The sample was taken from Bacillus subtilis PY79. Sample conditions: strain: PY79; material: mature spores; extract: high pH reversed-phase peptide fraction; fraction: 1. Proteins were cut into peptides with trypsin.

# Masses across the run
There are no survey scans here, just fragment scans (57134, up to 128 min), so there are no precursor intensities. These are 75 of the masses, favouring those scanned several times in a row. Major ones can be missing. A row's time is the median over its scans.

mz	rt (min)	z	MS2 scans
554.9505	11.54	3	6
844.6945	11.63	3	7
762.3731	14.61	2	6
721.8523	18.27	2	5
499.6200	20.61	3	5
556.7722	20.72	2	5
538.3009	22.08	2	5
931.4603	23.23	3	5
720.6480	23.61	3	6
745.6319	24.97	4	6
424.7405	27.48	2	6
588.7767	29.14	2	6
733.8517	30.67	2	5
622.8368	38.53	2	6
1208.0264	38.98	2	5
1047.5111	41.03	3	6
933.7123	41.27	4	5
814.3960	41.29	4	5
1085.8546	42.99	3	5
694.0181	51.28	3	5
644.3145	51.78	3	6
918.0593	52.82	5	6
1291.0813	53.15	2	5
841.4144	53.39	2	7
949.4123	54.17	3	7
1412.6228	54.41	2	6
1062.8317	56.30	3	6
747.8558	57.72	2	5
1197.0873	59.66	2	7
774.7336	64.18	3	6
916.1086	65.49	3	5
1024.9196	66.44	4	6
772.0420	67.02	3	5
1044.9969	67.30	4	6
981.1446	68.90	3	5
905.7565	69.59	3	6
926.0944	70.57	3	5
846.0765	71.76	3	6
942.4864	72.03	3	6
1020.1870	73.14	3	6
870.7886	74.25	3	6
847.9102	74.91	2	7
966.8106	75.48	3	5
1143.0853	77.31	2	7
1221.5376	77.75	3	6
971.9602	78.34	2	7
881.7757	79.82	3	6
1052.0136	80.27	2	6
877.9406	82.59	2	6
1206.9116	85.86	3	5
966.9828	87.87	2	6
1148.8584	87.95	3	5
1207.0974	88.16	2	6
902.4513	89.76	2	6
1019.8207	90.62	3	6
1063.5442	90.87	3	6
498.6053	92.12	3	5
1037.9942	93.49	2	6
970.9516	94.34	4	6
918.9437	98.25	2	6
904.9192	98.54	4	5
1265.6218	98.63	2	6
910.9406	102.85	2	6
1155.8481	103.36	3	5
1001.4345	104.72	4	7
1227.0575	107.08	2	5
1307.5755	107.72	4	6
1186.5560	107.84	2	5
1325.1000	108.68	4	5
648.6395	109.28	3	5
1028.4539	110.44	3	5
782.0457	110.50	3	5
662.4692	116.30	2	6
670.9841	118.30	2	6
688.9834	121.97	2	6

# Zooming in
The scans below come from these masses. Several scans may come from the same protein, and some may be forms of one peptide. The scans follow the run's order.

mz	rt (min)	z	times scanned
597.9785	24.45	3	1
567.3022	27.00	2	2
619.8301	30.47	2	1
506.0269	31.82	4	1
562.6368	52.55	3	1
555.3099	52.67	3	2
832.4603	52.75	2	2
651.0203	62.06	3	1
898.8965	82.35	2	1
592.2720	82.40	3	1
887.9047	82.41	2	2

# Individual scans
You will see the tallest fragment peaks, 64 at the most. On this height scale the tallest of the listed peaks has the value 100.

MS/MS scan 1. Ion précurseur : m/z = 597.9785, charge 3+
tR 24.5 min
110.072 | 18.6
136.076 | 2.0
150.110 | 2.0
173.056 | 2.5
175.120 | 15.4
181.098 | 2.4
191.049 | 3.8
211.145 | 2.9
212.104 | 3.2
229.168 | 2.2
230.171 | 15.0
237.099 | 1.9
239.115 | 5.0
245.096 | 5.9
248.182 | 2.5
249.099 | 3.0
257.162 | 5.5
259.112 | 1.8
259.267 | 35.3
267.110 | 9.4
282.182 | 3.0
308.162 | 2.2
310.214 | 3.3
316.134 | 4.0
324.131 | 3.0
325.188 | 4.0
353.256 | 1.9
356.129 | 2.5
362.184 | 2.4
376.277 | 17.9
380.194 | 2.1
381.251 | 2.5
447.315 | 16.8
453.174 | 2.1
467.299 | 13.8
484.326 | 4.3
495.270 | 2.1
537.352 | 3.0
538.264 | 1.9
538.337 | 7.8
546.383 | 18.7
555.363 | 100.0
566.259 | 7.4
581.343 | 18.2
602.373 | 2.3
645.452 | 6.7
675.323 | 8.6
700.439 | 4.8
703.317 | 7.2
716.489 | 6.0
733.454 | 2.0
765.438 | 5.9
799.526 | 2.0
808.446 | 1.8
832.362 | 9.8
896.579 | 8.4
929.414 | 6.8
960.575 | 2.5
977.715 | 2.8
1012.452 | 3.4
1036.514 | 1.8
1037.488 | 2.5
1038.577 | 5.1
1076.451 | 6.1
Peak assignments: 376.28 y1; 447.32 y2; 546.38 y3; 645.45 y4; 716.49 y5; 960.58 y7; 267.11 b2; 380.19 b3; 566.26 b5; 703.32 b6; 832.36 b7; 929.41 b8; 1076.45 b9; 799.53 y6-CH4SO; 896.58 y7-CH4SO; 249.10 b2-H2O; 362.18 b3-H2O; 1012.45 b9-CH4SO; 239.12 a2; 538.26 a5; 675.32 a6; 316.13 internal-PM(ox)A; 324.13 internal-EGH; 453.17 internal-EGHE; 110.07 immonium H; 230.17 cleaved tag
Best match: HEIEGHEPM(ox)AVVAK(tmt)
Match probability: 98%

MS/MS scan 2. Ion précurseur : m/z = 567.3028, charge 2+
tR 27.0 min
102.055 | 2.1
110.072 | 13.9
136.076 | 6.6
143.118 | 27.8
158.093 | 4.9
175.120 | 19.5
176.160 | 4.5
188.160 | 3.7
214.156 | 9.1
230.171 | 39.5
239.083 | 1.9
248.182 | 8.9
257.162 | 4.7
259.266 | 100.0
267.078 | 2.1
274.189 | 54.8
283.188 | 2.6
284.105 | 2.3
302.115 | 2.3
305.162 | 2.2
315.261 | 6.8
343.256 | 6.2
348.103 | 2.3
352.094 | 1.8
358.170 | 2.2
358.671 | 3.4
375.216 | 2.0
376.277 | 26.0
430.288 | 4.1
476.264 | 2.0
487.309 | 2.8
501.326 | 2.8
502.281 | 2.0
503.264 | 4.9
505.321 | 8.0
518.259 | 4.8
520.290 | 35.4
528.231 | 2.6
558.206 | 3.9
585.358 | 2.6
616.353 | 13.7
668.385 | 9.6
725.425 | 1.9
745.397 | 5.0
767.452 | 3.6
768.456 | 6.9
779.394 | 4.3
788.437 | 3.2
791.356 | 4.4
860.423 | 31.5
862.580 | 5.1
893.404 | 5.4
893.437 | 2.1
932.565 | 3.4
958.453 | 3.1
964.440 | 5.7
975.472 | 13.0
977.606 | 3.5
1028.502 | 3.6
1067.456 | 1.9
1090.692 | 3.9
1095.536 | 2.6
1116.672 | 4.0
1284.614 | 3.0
Peak assignments: 175.12 y1; 274.19 y2; 518.26 y4; 791.36 y7; 343.26 b1; 430.29 b2; 501.33 b3; 616.35 b4; 745.40 b5; 860.42 b6; 158.09 y1-NH3; 257.16 y2-NH3; 315.26 a1; 102.06 immonium E; 230.17 cleaved tag
Best match: (tmt)-ISADEDVR
Match probability: 99%

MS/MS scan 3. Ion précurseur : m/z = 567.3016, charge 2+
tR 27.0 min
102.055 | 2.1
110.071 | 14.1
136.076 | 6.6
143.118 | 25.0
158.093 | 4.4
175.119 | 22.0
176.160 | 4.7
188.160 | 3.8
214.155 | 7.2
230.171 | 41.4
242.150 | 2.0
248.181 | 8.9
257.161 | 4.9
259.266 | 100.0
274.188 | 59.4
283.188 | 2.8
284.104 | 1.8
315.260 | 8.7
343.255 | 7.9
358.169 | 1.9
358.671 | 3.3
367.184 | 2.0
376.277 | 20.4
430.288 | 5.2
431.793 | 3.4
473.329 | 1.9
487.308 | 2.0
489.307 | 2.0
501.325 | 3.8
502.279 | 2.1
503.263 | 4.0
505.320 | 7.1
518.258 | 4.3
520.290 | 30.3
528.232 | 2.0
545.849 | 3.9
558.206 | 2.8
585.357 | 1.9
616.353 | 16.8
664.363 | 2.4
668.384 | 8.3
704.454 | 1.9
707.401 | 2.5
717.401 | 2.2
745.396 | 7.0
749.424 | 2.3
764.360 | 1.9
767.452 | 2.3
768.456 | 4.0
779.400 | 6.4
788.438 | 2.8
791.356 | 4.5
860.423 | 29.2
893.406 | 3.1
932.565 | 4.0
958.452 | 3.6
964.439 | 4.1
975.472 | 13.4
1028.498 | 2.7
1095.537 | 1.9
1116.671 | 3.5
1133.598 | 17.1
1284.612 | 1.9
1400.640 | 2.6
The same precursor as scan 2 and at about the same time. Shared peaks include scan 2's b3, b4, b5, b6, y1, y2, y4 and y7.
Peak assignments: 175.12 y1; 274.19 y2; 518.26 y4; 791.36 y7; 343.26 b1; 430.29 b2; 501.33 b3; 616.35 b4; 745.40 b5; 860.42 b6; 158.09 y1-NH3; 257.16 y2-NH3; 315.26 a1; 473.33 a3; 717.40 a5; 1133.60 precursor; 102.06 immonium E; 230.17 cleaved tag
Best match: (tmt)-ISADEDVR
Match probability: 99%

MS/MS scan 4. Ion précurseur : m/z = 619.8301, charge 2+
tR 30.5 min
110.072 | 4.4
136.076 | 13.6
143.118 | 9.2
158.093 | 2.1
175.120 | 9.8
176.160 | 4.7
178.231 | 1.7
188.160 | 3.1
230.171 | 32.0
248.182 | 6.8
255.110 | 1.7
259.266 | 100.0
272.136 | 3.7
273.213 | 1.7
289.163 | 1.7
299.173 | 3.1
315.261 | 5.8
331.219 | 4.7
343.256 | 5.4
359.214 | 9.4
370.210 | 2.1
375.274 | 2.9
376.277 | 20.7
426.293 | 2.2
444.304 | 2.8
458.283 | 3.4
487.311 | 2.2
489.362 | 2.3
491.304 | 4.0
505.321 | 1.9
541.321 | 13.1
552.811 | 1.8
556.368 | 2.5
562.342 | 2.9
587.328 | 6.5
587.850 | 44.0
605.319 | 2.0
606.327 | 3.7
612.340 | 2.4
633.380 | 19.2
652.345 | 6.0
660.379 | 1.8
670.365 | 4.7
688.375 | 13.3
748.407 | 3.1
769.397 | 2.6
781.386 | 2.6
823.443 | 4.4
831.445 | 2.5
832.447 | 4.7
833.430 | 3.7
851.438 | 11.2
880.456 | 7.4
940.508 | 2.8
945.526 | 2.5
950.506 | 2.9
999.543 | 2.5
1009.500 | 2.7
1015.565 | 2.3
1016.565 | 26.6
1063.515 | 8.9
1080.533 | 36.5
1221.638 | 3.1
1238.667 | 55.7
Peak assignments: 175.12 y1; 289.16 y2; 652.35 y5; 781.39 y6; 880.46 y7; 359.21 b1; 458.28 b2; 587.33 b3; 688.38 b4; 851.44 b5; 950.51 b6; 158.09 y1-NH3; 272.14 y2-NH3; 670.37 b4-H2O; 833.43 b5-H2O; 331.22 a1; 660.38 a4; 823.44 a5; 1238.67 precursor; 136.08 immonium Y; 230.17 cleaved tag
Best match: (tmt)-EVETYVNR
Match probability: 99%

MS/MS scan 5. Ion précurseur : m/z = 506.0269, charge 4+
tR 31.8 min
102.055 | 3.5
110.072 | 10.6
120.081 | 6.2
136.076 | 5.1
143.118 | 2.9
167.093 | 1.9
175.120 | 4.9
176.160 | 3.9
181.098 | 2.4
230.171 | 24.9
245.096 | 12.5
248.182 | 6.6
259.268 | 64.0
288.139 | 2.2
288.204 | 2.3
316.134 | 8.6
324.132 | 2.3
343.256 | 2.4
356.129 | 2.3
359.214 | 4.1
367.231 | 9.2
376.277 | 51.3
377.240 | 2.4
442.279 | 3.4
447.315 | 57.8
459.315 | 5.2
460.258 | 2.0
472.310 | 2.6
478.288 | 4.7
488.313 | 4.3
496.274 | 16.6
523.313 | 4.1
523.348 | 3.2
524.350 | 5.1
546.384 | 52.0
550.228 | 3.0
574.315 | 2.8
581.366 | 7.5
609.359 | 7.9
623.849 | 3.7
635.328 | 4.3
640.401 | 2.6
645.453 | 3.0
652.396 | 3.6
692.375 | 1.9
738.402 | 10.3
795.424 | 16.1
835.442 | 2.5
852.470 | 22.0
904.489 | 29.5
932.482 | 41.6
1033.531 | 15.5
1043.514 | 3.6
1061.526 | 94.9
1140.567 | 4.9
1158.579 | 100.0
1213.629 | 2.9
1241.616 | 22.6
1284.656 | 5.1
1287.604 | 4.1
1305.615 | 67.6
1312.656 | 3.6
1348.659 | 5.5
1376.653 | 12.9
Compared with scan 1, the neutral mass is about 229.16 Da heavier. Shared peaks include that scan's y1, y2, y3 and y4. Moved by the same mass: scan 1's b2 to 496.27, b3 to 609.36, b5 to 795.42, b6 to 932.48, b7 to 1061.53.
Peak assignments: 376.28 y1; 447.32 y2; 546.38 y3; 645.45 y4; 367.23 b1; 496.27 b2; 609.36 b3; 738.40 b4; 795.42 b5; 932.48 b6; 1061.53 b7; 1158.58 b8; 1305.62 b9; 1376.65 b10; 1043.51 b7-H2O; 1140.57 b8-H2O; 1241.62 b9-CH4SO; 1287.60 b9-H2O; 1312.66 b10-CH4SO; 581.37 a3; 904.49 a6; 1033.53 a7; 1348.66 a10; 245.10 internal-PM(ox); 316.13 internal-PM(ox)A; 324.13 internal-EGH; 102.06 immonium E; 110.07 immonium H; 230.17 cleaved tag
Best match: (tmt)-HEIEGHEPM(ox)AVVAK(tmt)
Match probability: 99%

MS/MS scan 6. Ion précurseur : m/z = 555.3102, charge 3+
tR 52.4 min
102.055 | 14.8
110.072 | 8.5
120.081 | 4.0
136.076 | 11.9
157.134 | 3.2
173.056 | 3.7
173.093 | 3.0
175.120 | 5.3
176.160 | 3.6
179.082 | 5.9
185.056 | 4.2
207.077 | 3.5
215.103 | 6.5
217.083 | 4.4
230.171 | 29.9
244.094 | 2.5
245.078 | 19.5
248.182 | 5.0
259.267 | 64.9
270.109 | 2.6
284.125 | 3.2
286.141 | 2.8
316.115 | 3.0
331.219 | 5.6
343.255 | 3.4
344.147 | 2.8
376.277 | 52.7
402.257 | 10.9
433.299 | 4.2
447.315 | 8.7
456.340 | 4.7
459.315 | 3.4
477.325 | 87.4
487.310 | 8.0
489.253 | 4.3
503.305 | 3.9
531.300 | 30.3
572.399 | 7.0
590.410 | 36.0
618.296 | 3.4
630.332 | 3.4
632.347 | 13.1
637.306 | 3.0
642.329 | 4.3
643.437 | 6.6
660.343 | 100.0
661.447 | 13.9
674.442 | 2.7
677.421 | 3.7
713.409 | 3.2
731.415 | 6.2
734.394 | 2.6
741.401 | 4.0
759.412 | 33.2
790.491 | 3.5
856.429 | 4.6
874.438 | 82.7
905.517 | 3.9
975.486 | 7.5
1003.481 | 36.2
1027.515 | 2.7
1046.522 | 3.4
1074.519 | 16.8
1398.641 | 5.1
Peak assignments: 376.28 y1; 477.33 y2; 590.41 y3; 661.45 y4; 790.49 y5; 905.52 y6; 331.22 b1; 402.26 b2; 531.30 b3; 660.34 b4; 759.41 b5; 874.44 b6; 1003.48 b7; 1074.52 b8; 459.32 y2-H2O; 572.40 y3-H2O; 643.44 y4-H2O; 642.33 b4-H2O; 741.40 b5-H2O; 856.43 b6-H2O; 503.31 a3; 632.35 a4; 731.42 a5; 975.49 a7; 1046.52 a8; 215.10 internal-VD; 217.08 internal-DE-CO; 245.08 internal-DE; 316.12 internal-DEA; 344.15 internal-EVD; 102.06 immonium E; 230.17 cleaved tag
Best match: (tmt)-TAEEVDEALTK(tmt)
Match probability: 99%

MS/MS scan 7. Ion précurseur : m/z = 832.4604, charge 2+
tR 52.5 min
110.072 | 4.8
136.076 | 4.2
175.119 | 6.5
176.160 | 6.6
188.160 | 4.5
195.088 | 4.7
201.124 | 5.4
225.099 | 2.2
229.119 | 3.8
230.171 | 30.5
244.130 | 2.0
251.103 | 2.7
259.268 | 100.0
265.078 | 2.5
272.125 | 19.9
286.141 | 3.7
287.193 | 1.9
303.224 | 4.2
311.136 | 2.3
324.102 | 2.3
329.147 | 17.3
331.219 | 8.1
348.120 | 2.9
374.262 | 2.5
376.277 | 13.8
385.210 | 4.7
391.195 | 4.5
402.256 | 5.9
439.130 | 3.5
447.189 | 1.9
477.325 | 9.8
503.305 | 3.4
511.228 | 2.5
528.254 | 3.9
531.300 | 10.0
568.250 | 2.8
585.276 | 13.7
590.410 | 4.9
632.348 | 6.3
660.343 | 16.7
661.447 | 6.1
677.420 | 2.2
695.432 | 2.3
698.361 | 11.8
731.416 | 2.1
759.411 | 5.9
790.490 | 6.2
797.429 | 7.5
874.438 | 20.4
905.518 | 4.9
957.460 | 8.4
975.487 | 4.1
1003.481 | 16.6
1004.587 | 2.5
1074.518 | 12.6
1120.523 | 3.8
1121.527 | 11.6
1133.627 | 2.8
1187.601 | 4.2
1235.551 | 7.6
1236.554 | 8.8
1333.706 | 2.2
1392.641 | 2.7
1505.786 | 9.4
Same neutral mass as scan 6, in a different charge state and at about the same time. Recurring here: that scan's b7, b8, y1, y2, y3, y4, y5 and y6.
Peak assignments: 376.28 y1; 477.33 y2; 590.41 y3; 661.45 y4; 790.49 y5; 905.52 y6; 1004.59 y7; 1133.63 y8; 1333.71 y10; 331.22 b1; 402.26 b2; 531.30 b3; 660.34 b4; 759.41 b5; 874.44 b6; 1003.48 b7; 1074.52 b8; 1187.60 b9; 303.22 a1; 374.26 a2; 503.31 a3; 632.35 a4; 731.42 a5; 975.49 a7; 230.17 cleaved tag
Best match: (tmt)-TAEEVDEALTK(tmt)
Match probability: 99%

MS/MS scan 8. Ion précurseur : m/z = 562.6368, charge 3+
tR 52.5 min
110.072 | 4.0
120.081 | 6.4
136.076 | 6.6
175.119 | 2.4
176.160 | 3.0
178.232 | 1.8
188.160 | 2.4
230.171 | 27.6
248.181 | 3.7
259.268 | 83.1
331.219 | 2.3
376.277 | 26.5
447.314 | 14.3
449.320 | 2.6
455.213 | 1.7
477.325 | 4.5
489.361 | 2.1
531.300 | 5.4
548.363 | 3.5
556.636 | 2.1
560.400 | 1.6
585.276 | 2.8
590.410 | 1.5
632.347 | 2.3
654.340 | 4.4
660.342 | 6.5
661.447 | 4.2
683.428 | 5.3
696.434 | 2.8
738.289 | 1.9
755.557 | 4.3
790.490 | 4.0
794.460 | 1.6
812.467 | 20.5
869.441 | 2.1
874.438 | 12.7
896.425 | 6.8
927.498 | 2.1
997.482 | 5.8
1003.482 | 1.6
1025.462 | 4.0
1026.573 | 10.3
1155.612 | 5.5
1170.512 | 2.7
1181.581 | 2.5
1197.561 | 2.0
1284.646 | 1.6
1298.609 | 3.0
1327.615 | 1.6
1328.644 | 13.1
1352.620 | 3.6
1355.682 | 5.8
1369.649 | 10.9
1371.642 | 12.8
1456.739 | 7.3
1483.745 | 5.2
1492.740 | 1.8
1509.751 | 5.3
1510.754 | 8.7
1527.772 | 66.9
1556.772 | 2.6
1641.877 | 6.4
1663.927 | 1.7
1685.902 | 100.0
Relative to scan 6, this peptide measures about 21.98 Da heavier. Recurring here: that scan's b1, b3, b4, b6, y1, y2, y3 and y4. Shifted by that mass: that scan's b7 to 1025.46, y5 to 812.47, y6 to 927.50.
Peak assignments: 376.28 y1; 477.33 y2; 590.41 y3; 661.45 y4; 812.47 y5; 927.50 y6; 1026.57 y7; 1155.61 y8; 1284.65 y9; 1355.68 y10; 331.22 b1; 531.30 b3; 660.34 b4; 874.44 b6; 1025.46 b7; 794.46 y5-H2O; 632.35 a4; 556.64 precursor-H2O(3+); 1685.90 precursor; 230.17 cleaved tag
Best match: (tmt)-TAEEVDEALTK(tmt), carrying a sodium ion in place of a proton (+21.982 Da) at an undetermined site
Match probability: 90%

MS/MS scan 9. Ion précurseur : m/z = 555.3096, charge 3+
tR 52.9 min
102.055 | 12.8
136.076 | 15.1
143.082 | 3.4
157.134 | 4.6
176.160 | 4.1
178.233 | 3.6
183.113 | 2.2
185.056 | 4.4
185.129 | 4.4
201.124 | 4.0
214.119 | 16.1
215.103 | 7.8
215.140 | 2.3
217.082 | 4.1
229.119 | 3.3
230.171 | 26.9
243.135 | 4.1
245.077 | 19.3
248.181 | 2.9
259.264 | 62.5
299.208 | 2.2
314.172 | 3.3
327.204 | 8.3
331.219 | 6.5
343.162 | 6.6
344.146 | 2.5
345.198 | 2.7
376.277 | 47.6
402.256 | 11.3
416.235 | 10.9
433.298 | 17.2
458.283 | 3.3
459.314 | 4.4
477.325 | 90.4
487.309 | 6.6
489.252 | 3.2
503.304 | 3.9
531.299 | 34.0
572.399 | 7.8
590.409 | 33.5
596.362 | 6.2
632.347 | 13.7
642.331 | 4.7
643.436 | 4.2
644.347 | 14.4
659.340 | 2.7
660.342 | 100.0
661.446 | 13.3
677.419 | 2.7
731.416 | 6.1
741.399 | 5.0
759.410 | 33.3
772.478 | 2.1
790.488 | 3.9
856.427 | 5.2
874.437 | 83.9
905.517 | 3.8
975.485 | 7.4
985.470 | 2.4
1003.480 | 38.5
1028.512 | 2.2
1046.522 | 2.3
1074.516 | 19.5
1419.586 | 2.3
Same neutral mass as scan 7, in a different charge state and at about the same time. Recurring here: that scan's b7, b8, y1, y2, y3, y4, y5 and y6.
Peak assignments: 376.28 y1; 477.33 y2; 590.41 y3; 661.45 y4; 790.49 y5; 905.52 y6; 331.22 b1; 402.26 b2; 531.30 b3; 660.34 b4; 759.41 b5; 874.44 b6; 1003.48 b7; 1074.52 b8; 459.31 y2-H2O; 572.40 y3-H2O; 643.44 y4-H2O; 772.48 y5-H2O; 642.33 b4-H2O; 741.40 b5-H2O; 856.43 b6-H2O; 985.47 b7-H2O; 503.30 a3; 632.35 a4; 731.42 a5; 975.49 a7; 1046.52 a8; 157.13 internal-AL-CO; 185.13 internal-AL; 201.12 internal-EV-CO; 215.10 internal-VD; 215.14 internal-LT; 217.08 internal-DE-CO; 229.12 internal-EV; 245.08 internal-DE; 314.17 internal-EAL; 344.15 internal-EVD; 102.06 immonium E; 230.17 cleaved tag
Best match: (tmt)-TAEEVDEALTK(tmt)
Match probability: 99%

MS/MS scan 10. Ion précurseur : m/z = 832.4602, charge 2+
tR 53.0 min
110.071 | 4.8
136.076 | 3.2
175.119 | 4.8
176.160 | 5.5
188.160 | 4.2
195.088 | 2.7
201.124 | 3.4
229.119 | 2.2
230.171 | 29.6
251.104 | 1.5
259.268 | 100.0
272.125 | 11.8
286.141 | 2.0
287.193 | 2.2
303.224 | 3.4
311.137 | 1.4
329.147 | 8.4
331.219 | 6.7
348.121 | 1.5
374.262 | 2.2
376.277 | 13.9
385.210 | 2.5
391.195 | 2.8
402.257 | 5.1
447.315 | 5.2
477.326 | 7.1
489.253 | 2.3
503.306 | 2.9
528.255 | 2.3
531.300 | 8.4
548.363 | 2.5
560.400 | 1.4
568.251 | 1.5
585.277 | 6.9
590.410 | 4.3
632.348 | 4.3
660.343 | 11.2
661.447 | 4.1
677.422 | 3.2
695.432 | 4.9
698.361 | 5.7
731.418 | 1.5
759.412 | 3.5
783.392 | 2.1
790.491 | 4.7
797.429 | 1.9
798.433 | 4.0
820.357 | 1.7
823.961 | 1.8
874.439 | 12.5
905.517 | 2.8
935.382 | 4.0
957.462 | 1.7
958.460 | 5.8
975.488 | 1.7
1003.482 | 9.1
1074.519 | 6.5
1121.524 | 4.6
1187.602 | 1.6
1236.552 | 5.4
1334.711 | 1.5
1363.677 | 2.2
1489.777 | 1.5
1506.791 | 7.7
Same precursor as scan 7. Recurring here: that scan's b8, b9, y1, y2, y3, y4, y5 and y6.
Peak assignments: 376.28 y1; 477.33 y2; 590.41 y3; 661.45 y4; 790.49 y5; 905.52 y6; 331.22 b1; 402.26 b2; 531.30 b3; 660.34 b4; 759.41 b5; 874.44 b6; 1003.48 b7; 1074.52 b8; 1187.60 b9; 303.22 a1; 374.26 a2; 503.31 a3; 632.35 a4; 731.42 a5; 975.49 a7; 230.17 cleaved tag
Best match: (tmt)-TAEEVDEALTK(tmt)
Match probability: 99%

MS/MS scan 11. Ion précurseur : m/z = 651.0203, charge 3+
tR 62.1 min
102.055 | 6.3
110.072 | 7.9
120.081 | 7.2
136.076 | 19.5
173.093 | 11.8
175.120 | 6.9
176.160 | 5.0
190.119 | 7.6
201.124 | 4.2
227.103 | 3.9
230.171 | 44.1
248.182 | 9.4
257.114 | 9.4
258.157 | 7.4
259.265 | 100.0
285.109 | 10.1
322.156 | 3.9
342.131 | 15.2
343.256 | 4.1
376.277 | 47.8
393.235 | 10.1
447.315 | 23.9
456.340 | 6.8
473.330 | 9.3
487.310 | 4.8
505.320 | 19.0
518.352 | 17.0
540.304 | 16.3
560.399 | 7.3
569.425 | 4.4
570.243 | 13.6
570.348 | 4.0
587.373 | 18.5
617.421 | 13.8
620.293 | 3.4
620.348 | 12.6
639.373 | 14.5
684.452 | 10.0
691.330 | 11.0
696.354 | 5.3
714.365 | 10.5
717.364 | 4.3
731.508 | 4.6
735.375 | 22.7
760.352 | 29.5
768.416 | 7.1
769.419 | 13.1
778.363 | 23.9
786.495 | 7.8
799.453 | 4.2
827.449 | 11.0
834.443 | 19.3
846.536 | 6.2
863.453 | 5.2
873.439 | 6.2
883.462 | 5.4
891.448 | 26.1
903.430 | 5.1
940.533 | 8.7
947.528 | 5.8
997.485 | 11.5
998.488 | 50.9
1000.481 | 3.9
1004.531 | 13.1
Peak assignments: 376.28 y1; 505.32 y2; 620.35 y3; 735.38 y4; 834.44 y5; 947.53 y6; 620.29 b3; 691.33 b4; 778.36 b5; 891.45 b6; 1004.53 b7; 487.31 y2-H2O; 717.36 y4-H2O; 714.37 b5-CH4SO; 760.35 b5-H2O; 827.45 b6-CH4SO; 873.44 b6-H2O; 940.53 b7-CH4SO; 863.45 a6; 102.06 immonium E; 230.17 cleaved tag
Best match: (tmt)-M(ox)ENASILIVDDEK(tmt)
Match probability: 99%

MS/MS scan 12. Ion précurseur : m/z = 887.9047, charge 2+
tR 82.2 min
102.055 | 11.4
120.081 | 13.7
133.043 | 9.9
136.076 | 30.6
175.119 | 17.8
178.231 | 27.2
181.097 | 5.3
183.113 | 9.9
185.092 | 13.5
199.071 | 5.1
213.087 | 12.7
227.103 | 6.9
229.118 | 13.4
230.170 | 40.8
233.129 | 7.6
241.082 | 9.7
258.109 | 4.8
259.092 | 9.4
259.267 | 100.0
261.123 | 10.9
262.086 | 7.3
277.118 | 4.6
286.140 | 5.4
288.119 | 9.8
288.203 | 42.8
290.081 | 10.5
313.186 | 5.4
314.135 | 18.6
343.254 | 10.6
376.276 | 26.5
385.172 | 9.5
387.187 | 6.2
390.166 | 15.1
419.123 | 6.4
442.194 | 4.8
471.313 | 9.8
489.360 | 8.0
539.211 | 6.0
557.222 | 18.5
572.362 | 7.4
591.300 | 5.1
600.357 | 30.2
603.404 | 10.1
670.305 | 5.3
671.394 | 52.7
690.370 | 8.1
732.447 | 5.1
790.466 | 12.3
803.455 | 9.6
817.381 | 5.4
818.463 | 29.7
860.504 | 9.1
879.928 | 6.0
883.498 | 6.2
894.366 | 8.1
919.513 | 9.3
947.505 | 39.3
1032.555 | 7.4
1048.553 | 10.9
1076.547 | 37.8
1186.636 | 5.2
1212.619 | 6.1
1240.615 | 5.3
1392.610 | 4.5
Peak assignments: 343.25 b1; 471.31 b2; 600.36 b3; 671.39 b4; 818.46 b5; 947.51 b6; 1076.55 b7; 229.12 y2-H2O; 572.36 a3; 790.47 a5; 919.51 a6; 1048.55 a7; 419.12 internal-C(cam)EE; 102.06 immonium E; 120.08 immonium F; 133.04 immonium C(cam); 136.08 immonium Y; 230.17 cleaved tag
Best match: (tmt)-LQEAFEEYC(cam)EEV
Match probability: 99%

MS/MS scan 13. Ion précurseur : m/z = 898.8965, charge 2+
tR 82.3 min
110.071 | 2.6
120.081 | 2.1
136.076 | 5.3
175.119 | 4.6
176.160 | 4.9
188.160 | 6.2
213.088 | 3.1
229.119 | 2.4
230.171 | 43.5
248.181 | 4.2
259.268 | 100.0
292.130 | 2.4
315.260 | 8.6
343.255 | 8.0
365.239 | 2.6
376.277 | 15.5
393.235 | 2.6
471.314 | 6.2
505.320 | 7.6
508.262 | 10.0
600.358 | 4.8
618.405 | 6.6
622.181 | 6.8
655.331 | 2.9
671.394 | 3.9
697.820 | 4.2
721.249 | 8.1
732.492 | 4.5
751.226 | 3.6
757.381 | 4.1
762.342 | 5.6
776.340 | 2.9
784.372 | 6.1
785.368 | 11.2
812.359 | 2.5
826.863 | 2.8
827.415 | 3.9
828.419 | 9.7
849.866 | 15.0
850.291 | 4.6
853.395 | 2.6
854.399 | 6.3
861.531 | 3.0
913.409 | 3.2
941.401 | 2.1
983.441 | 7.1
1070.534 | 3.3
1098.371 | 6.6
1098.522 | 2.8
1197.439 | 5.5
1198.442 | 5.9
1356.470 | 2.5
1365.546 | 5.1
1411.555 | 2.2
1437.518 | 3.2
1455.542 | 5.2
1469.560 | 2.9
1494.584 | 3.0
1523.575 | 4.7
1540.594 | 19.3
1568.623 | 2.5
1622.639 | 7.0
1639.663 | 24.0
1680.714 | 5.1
Peak assignments: 721.25 y5; 850.29 y6; 1197.44 y9; 343.26 b1; 471.31 b2; 600.36 b3; 671.39 b4; 229.12 y2-H2O; 1437.52 y11-NH3; 315.26 a1; 120.08 immonium F; 136.08 immonium Y; 230.17 cleaved tag; 1198.44 y9 iso1
Best match: (tmt)-LQEAFEEYC(cam)EEV plus a sodium ion in place of a proton (+21.982 Da), site not determined
Match probability: 40%

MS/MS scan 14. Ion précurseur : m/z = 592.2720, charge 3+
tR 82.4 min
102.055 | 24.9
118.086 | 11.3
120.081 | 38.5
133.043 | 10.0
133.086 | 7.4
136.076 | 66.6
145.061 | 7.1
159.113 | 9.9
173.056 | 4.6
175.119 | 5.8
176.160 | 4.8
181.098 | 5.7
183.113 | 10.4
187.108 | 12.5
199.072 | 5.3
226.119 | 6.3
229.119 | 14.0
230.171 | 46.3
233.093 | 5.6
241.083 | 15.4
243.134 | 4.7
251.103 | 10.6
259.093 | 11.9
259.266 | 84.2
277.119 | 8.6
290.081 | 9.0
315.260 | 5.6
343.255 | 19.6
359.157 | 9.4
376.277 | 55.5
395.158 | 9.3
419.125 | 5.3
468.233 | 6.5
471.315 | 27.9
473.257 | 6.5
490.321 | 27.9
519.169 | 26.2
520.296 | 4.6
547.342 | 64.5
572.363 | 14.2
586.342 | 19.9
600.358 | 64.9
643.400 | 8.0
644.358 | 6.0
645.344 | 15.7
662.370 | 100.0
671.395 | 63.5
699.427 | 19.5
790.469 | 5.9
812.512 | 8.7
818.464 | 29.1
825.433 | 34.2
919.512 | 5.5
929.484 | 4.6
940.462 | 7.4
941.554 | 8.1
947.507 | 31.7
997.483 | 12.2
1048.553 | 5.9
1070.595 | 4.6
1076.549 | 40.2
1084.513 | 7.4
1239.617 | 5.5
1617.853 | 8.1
Same neutral mass as scan 12, in a different charge state and at about the same time. Shared peaks include that scan's b1, b2, b3, b4, b5, b6 and b7.
Peak assignments: 118.09 y1; 343.26 b1; 471.32 b2; 600.36 b3; 671.40 b4; 818.46 b5; 947.51 b6; 1076.55 b7; 1239.62 b8; 229.12 y2-H2O; 315.26 a1; 572.36 a3; 643.40 a4; 790.47 a5; 919.51 a6; 1048.55 a7; 419.13 internal-C(cam)EE; 102.06 immonium E; 120.08 immonium F; 133.04 immonium C(cam); 136.08 immonium Y; 230.17 cleaved tag
Best match: (tmt)-LQEAFEEYC(cam)EEV
Match probability: 99%

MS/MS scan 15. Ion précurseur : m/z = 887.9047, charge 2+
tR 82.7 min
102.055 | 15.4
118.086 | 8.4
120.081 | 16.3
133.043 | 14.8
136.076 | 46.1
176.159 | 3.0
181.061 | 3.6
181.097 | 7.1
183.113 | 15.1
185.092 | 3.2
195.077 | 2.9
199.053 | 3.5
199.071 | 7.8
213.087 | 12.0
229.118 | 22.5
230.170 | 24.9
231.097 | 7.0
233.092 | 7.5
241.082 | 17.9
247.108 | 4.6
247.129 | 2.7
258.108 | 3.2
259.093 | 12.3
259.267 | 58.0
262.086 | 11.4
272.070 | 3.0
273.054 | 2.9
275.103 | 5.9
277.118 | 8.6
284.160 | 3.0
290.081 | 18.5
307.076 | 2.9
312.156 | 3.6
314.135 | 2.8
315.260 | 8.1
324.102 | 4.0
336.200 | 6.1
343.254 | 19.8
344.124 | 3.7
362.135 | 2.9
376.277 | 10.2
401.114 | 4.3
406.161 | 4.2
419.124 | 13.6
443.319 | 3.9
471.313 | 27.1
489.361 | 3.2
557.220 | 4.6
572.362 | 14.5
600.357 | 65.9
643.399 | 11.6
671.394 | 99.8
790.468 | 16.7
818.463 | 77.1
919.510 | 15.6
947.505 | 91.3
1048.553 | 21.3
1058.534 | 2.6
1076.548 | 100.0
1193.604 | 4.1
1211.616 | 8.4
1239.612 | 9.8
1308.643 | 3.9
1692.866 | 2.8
Same precursor as scan 12. Shared peaks include that scan's b1, b2, b3, b4, b5, b6 and b7.
Peak assignments: 118.09 y1; 247.13 y2; 343.25 b1; 471.31 b2; 600.36 b3; 671.39 b4; 818.46 b5; 947.51 b6; 1076.55 b7; 1239.61 b8; 229.12 y2-H2O; 1058.53 b7-H2O; 315.26 a1; 443.32 a2; 572.36 a3; 643.40 a4; 790.47 a5; 919.51 a6; 1048.55 a7; 1211.62 a8; 231.10 internal-EE-CO; 241.08 internal-EE-H2O; 258.11 internal-QE; 259.09 internal-EE; 262.09 internal-C(cam)E-CO; 272.07 internal-C(cam)E-H2O; 277.12 internal-FE; 290.08 internal-C(cam)E; 324.10 internal-YC(cam); 401.11 internal-C(cam)EE-H2O; 406.16 internal-FEE; 419.12 internal-C(cam)EE; 102.06 immonium E; 120.08 immonium F; 133.04 immonium C(cam); 136.08 immonium Y; 230.17 cleaved tag
Best match: (tmt)-LQEAFEEYC(cam)EEV
Match probability: 99%

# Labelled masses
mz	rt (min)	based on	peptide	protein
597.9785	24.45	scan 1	HEIEGHEPM(ox)AVVAK(tmt)	brxB
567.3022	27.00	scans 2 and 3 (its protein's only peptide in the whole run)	(tmt)-ISADEDVR	nrdEB (or a close relative) (rests on one peptide)
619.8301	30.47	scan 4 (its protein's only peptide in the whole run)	(tmt)-EVETYVNR	gerT (rests on one peptide)
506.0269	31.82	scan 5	(tmt)-HEIEGHEPM(ox)AVVAK(tmt)	brxB
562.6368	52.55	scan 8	(tmt)-TAEEVDEALTK(tmt) and a sodium ion in place of a proton (+21.982 Da), position not fixed by the fragments	brxB
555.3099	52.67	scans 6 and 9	(tmt)-TAEEVDEALTK(tmt)	brxB
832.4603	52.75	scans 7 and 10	(tmt)-TAEEVDEALTK(tmt)	brxB
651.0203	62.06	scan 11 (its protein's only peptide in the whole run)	(tmt)-M(ox)ENASILIVDDEK(tmt)	yvrH (rests on one peptide)
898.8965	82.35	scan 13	(tmt)-LQEAFEEYC(cam)EEV, carrying a sodium ion in place of a proton (+21.982 Da) at an undetermined site (only a guess)	brxB, if the peptide is right
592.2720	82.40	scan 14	(tmt)-LQEAFEEYC(cam)EEV	brxB
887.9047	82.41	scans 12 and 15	(tmt)-LQEAFEEYC(cam)EEV	brxB

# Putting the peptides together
- Scans 1, 5, 6, 7, 8, 9, 10, 12, 14 and 15: 3 peptides of Bacilliredoxin BrxB (brxB, P54534). These scans cover residues 30-40 and 120-145 of its 145 residues. Scan 13 may belong here too.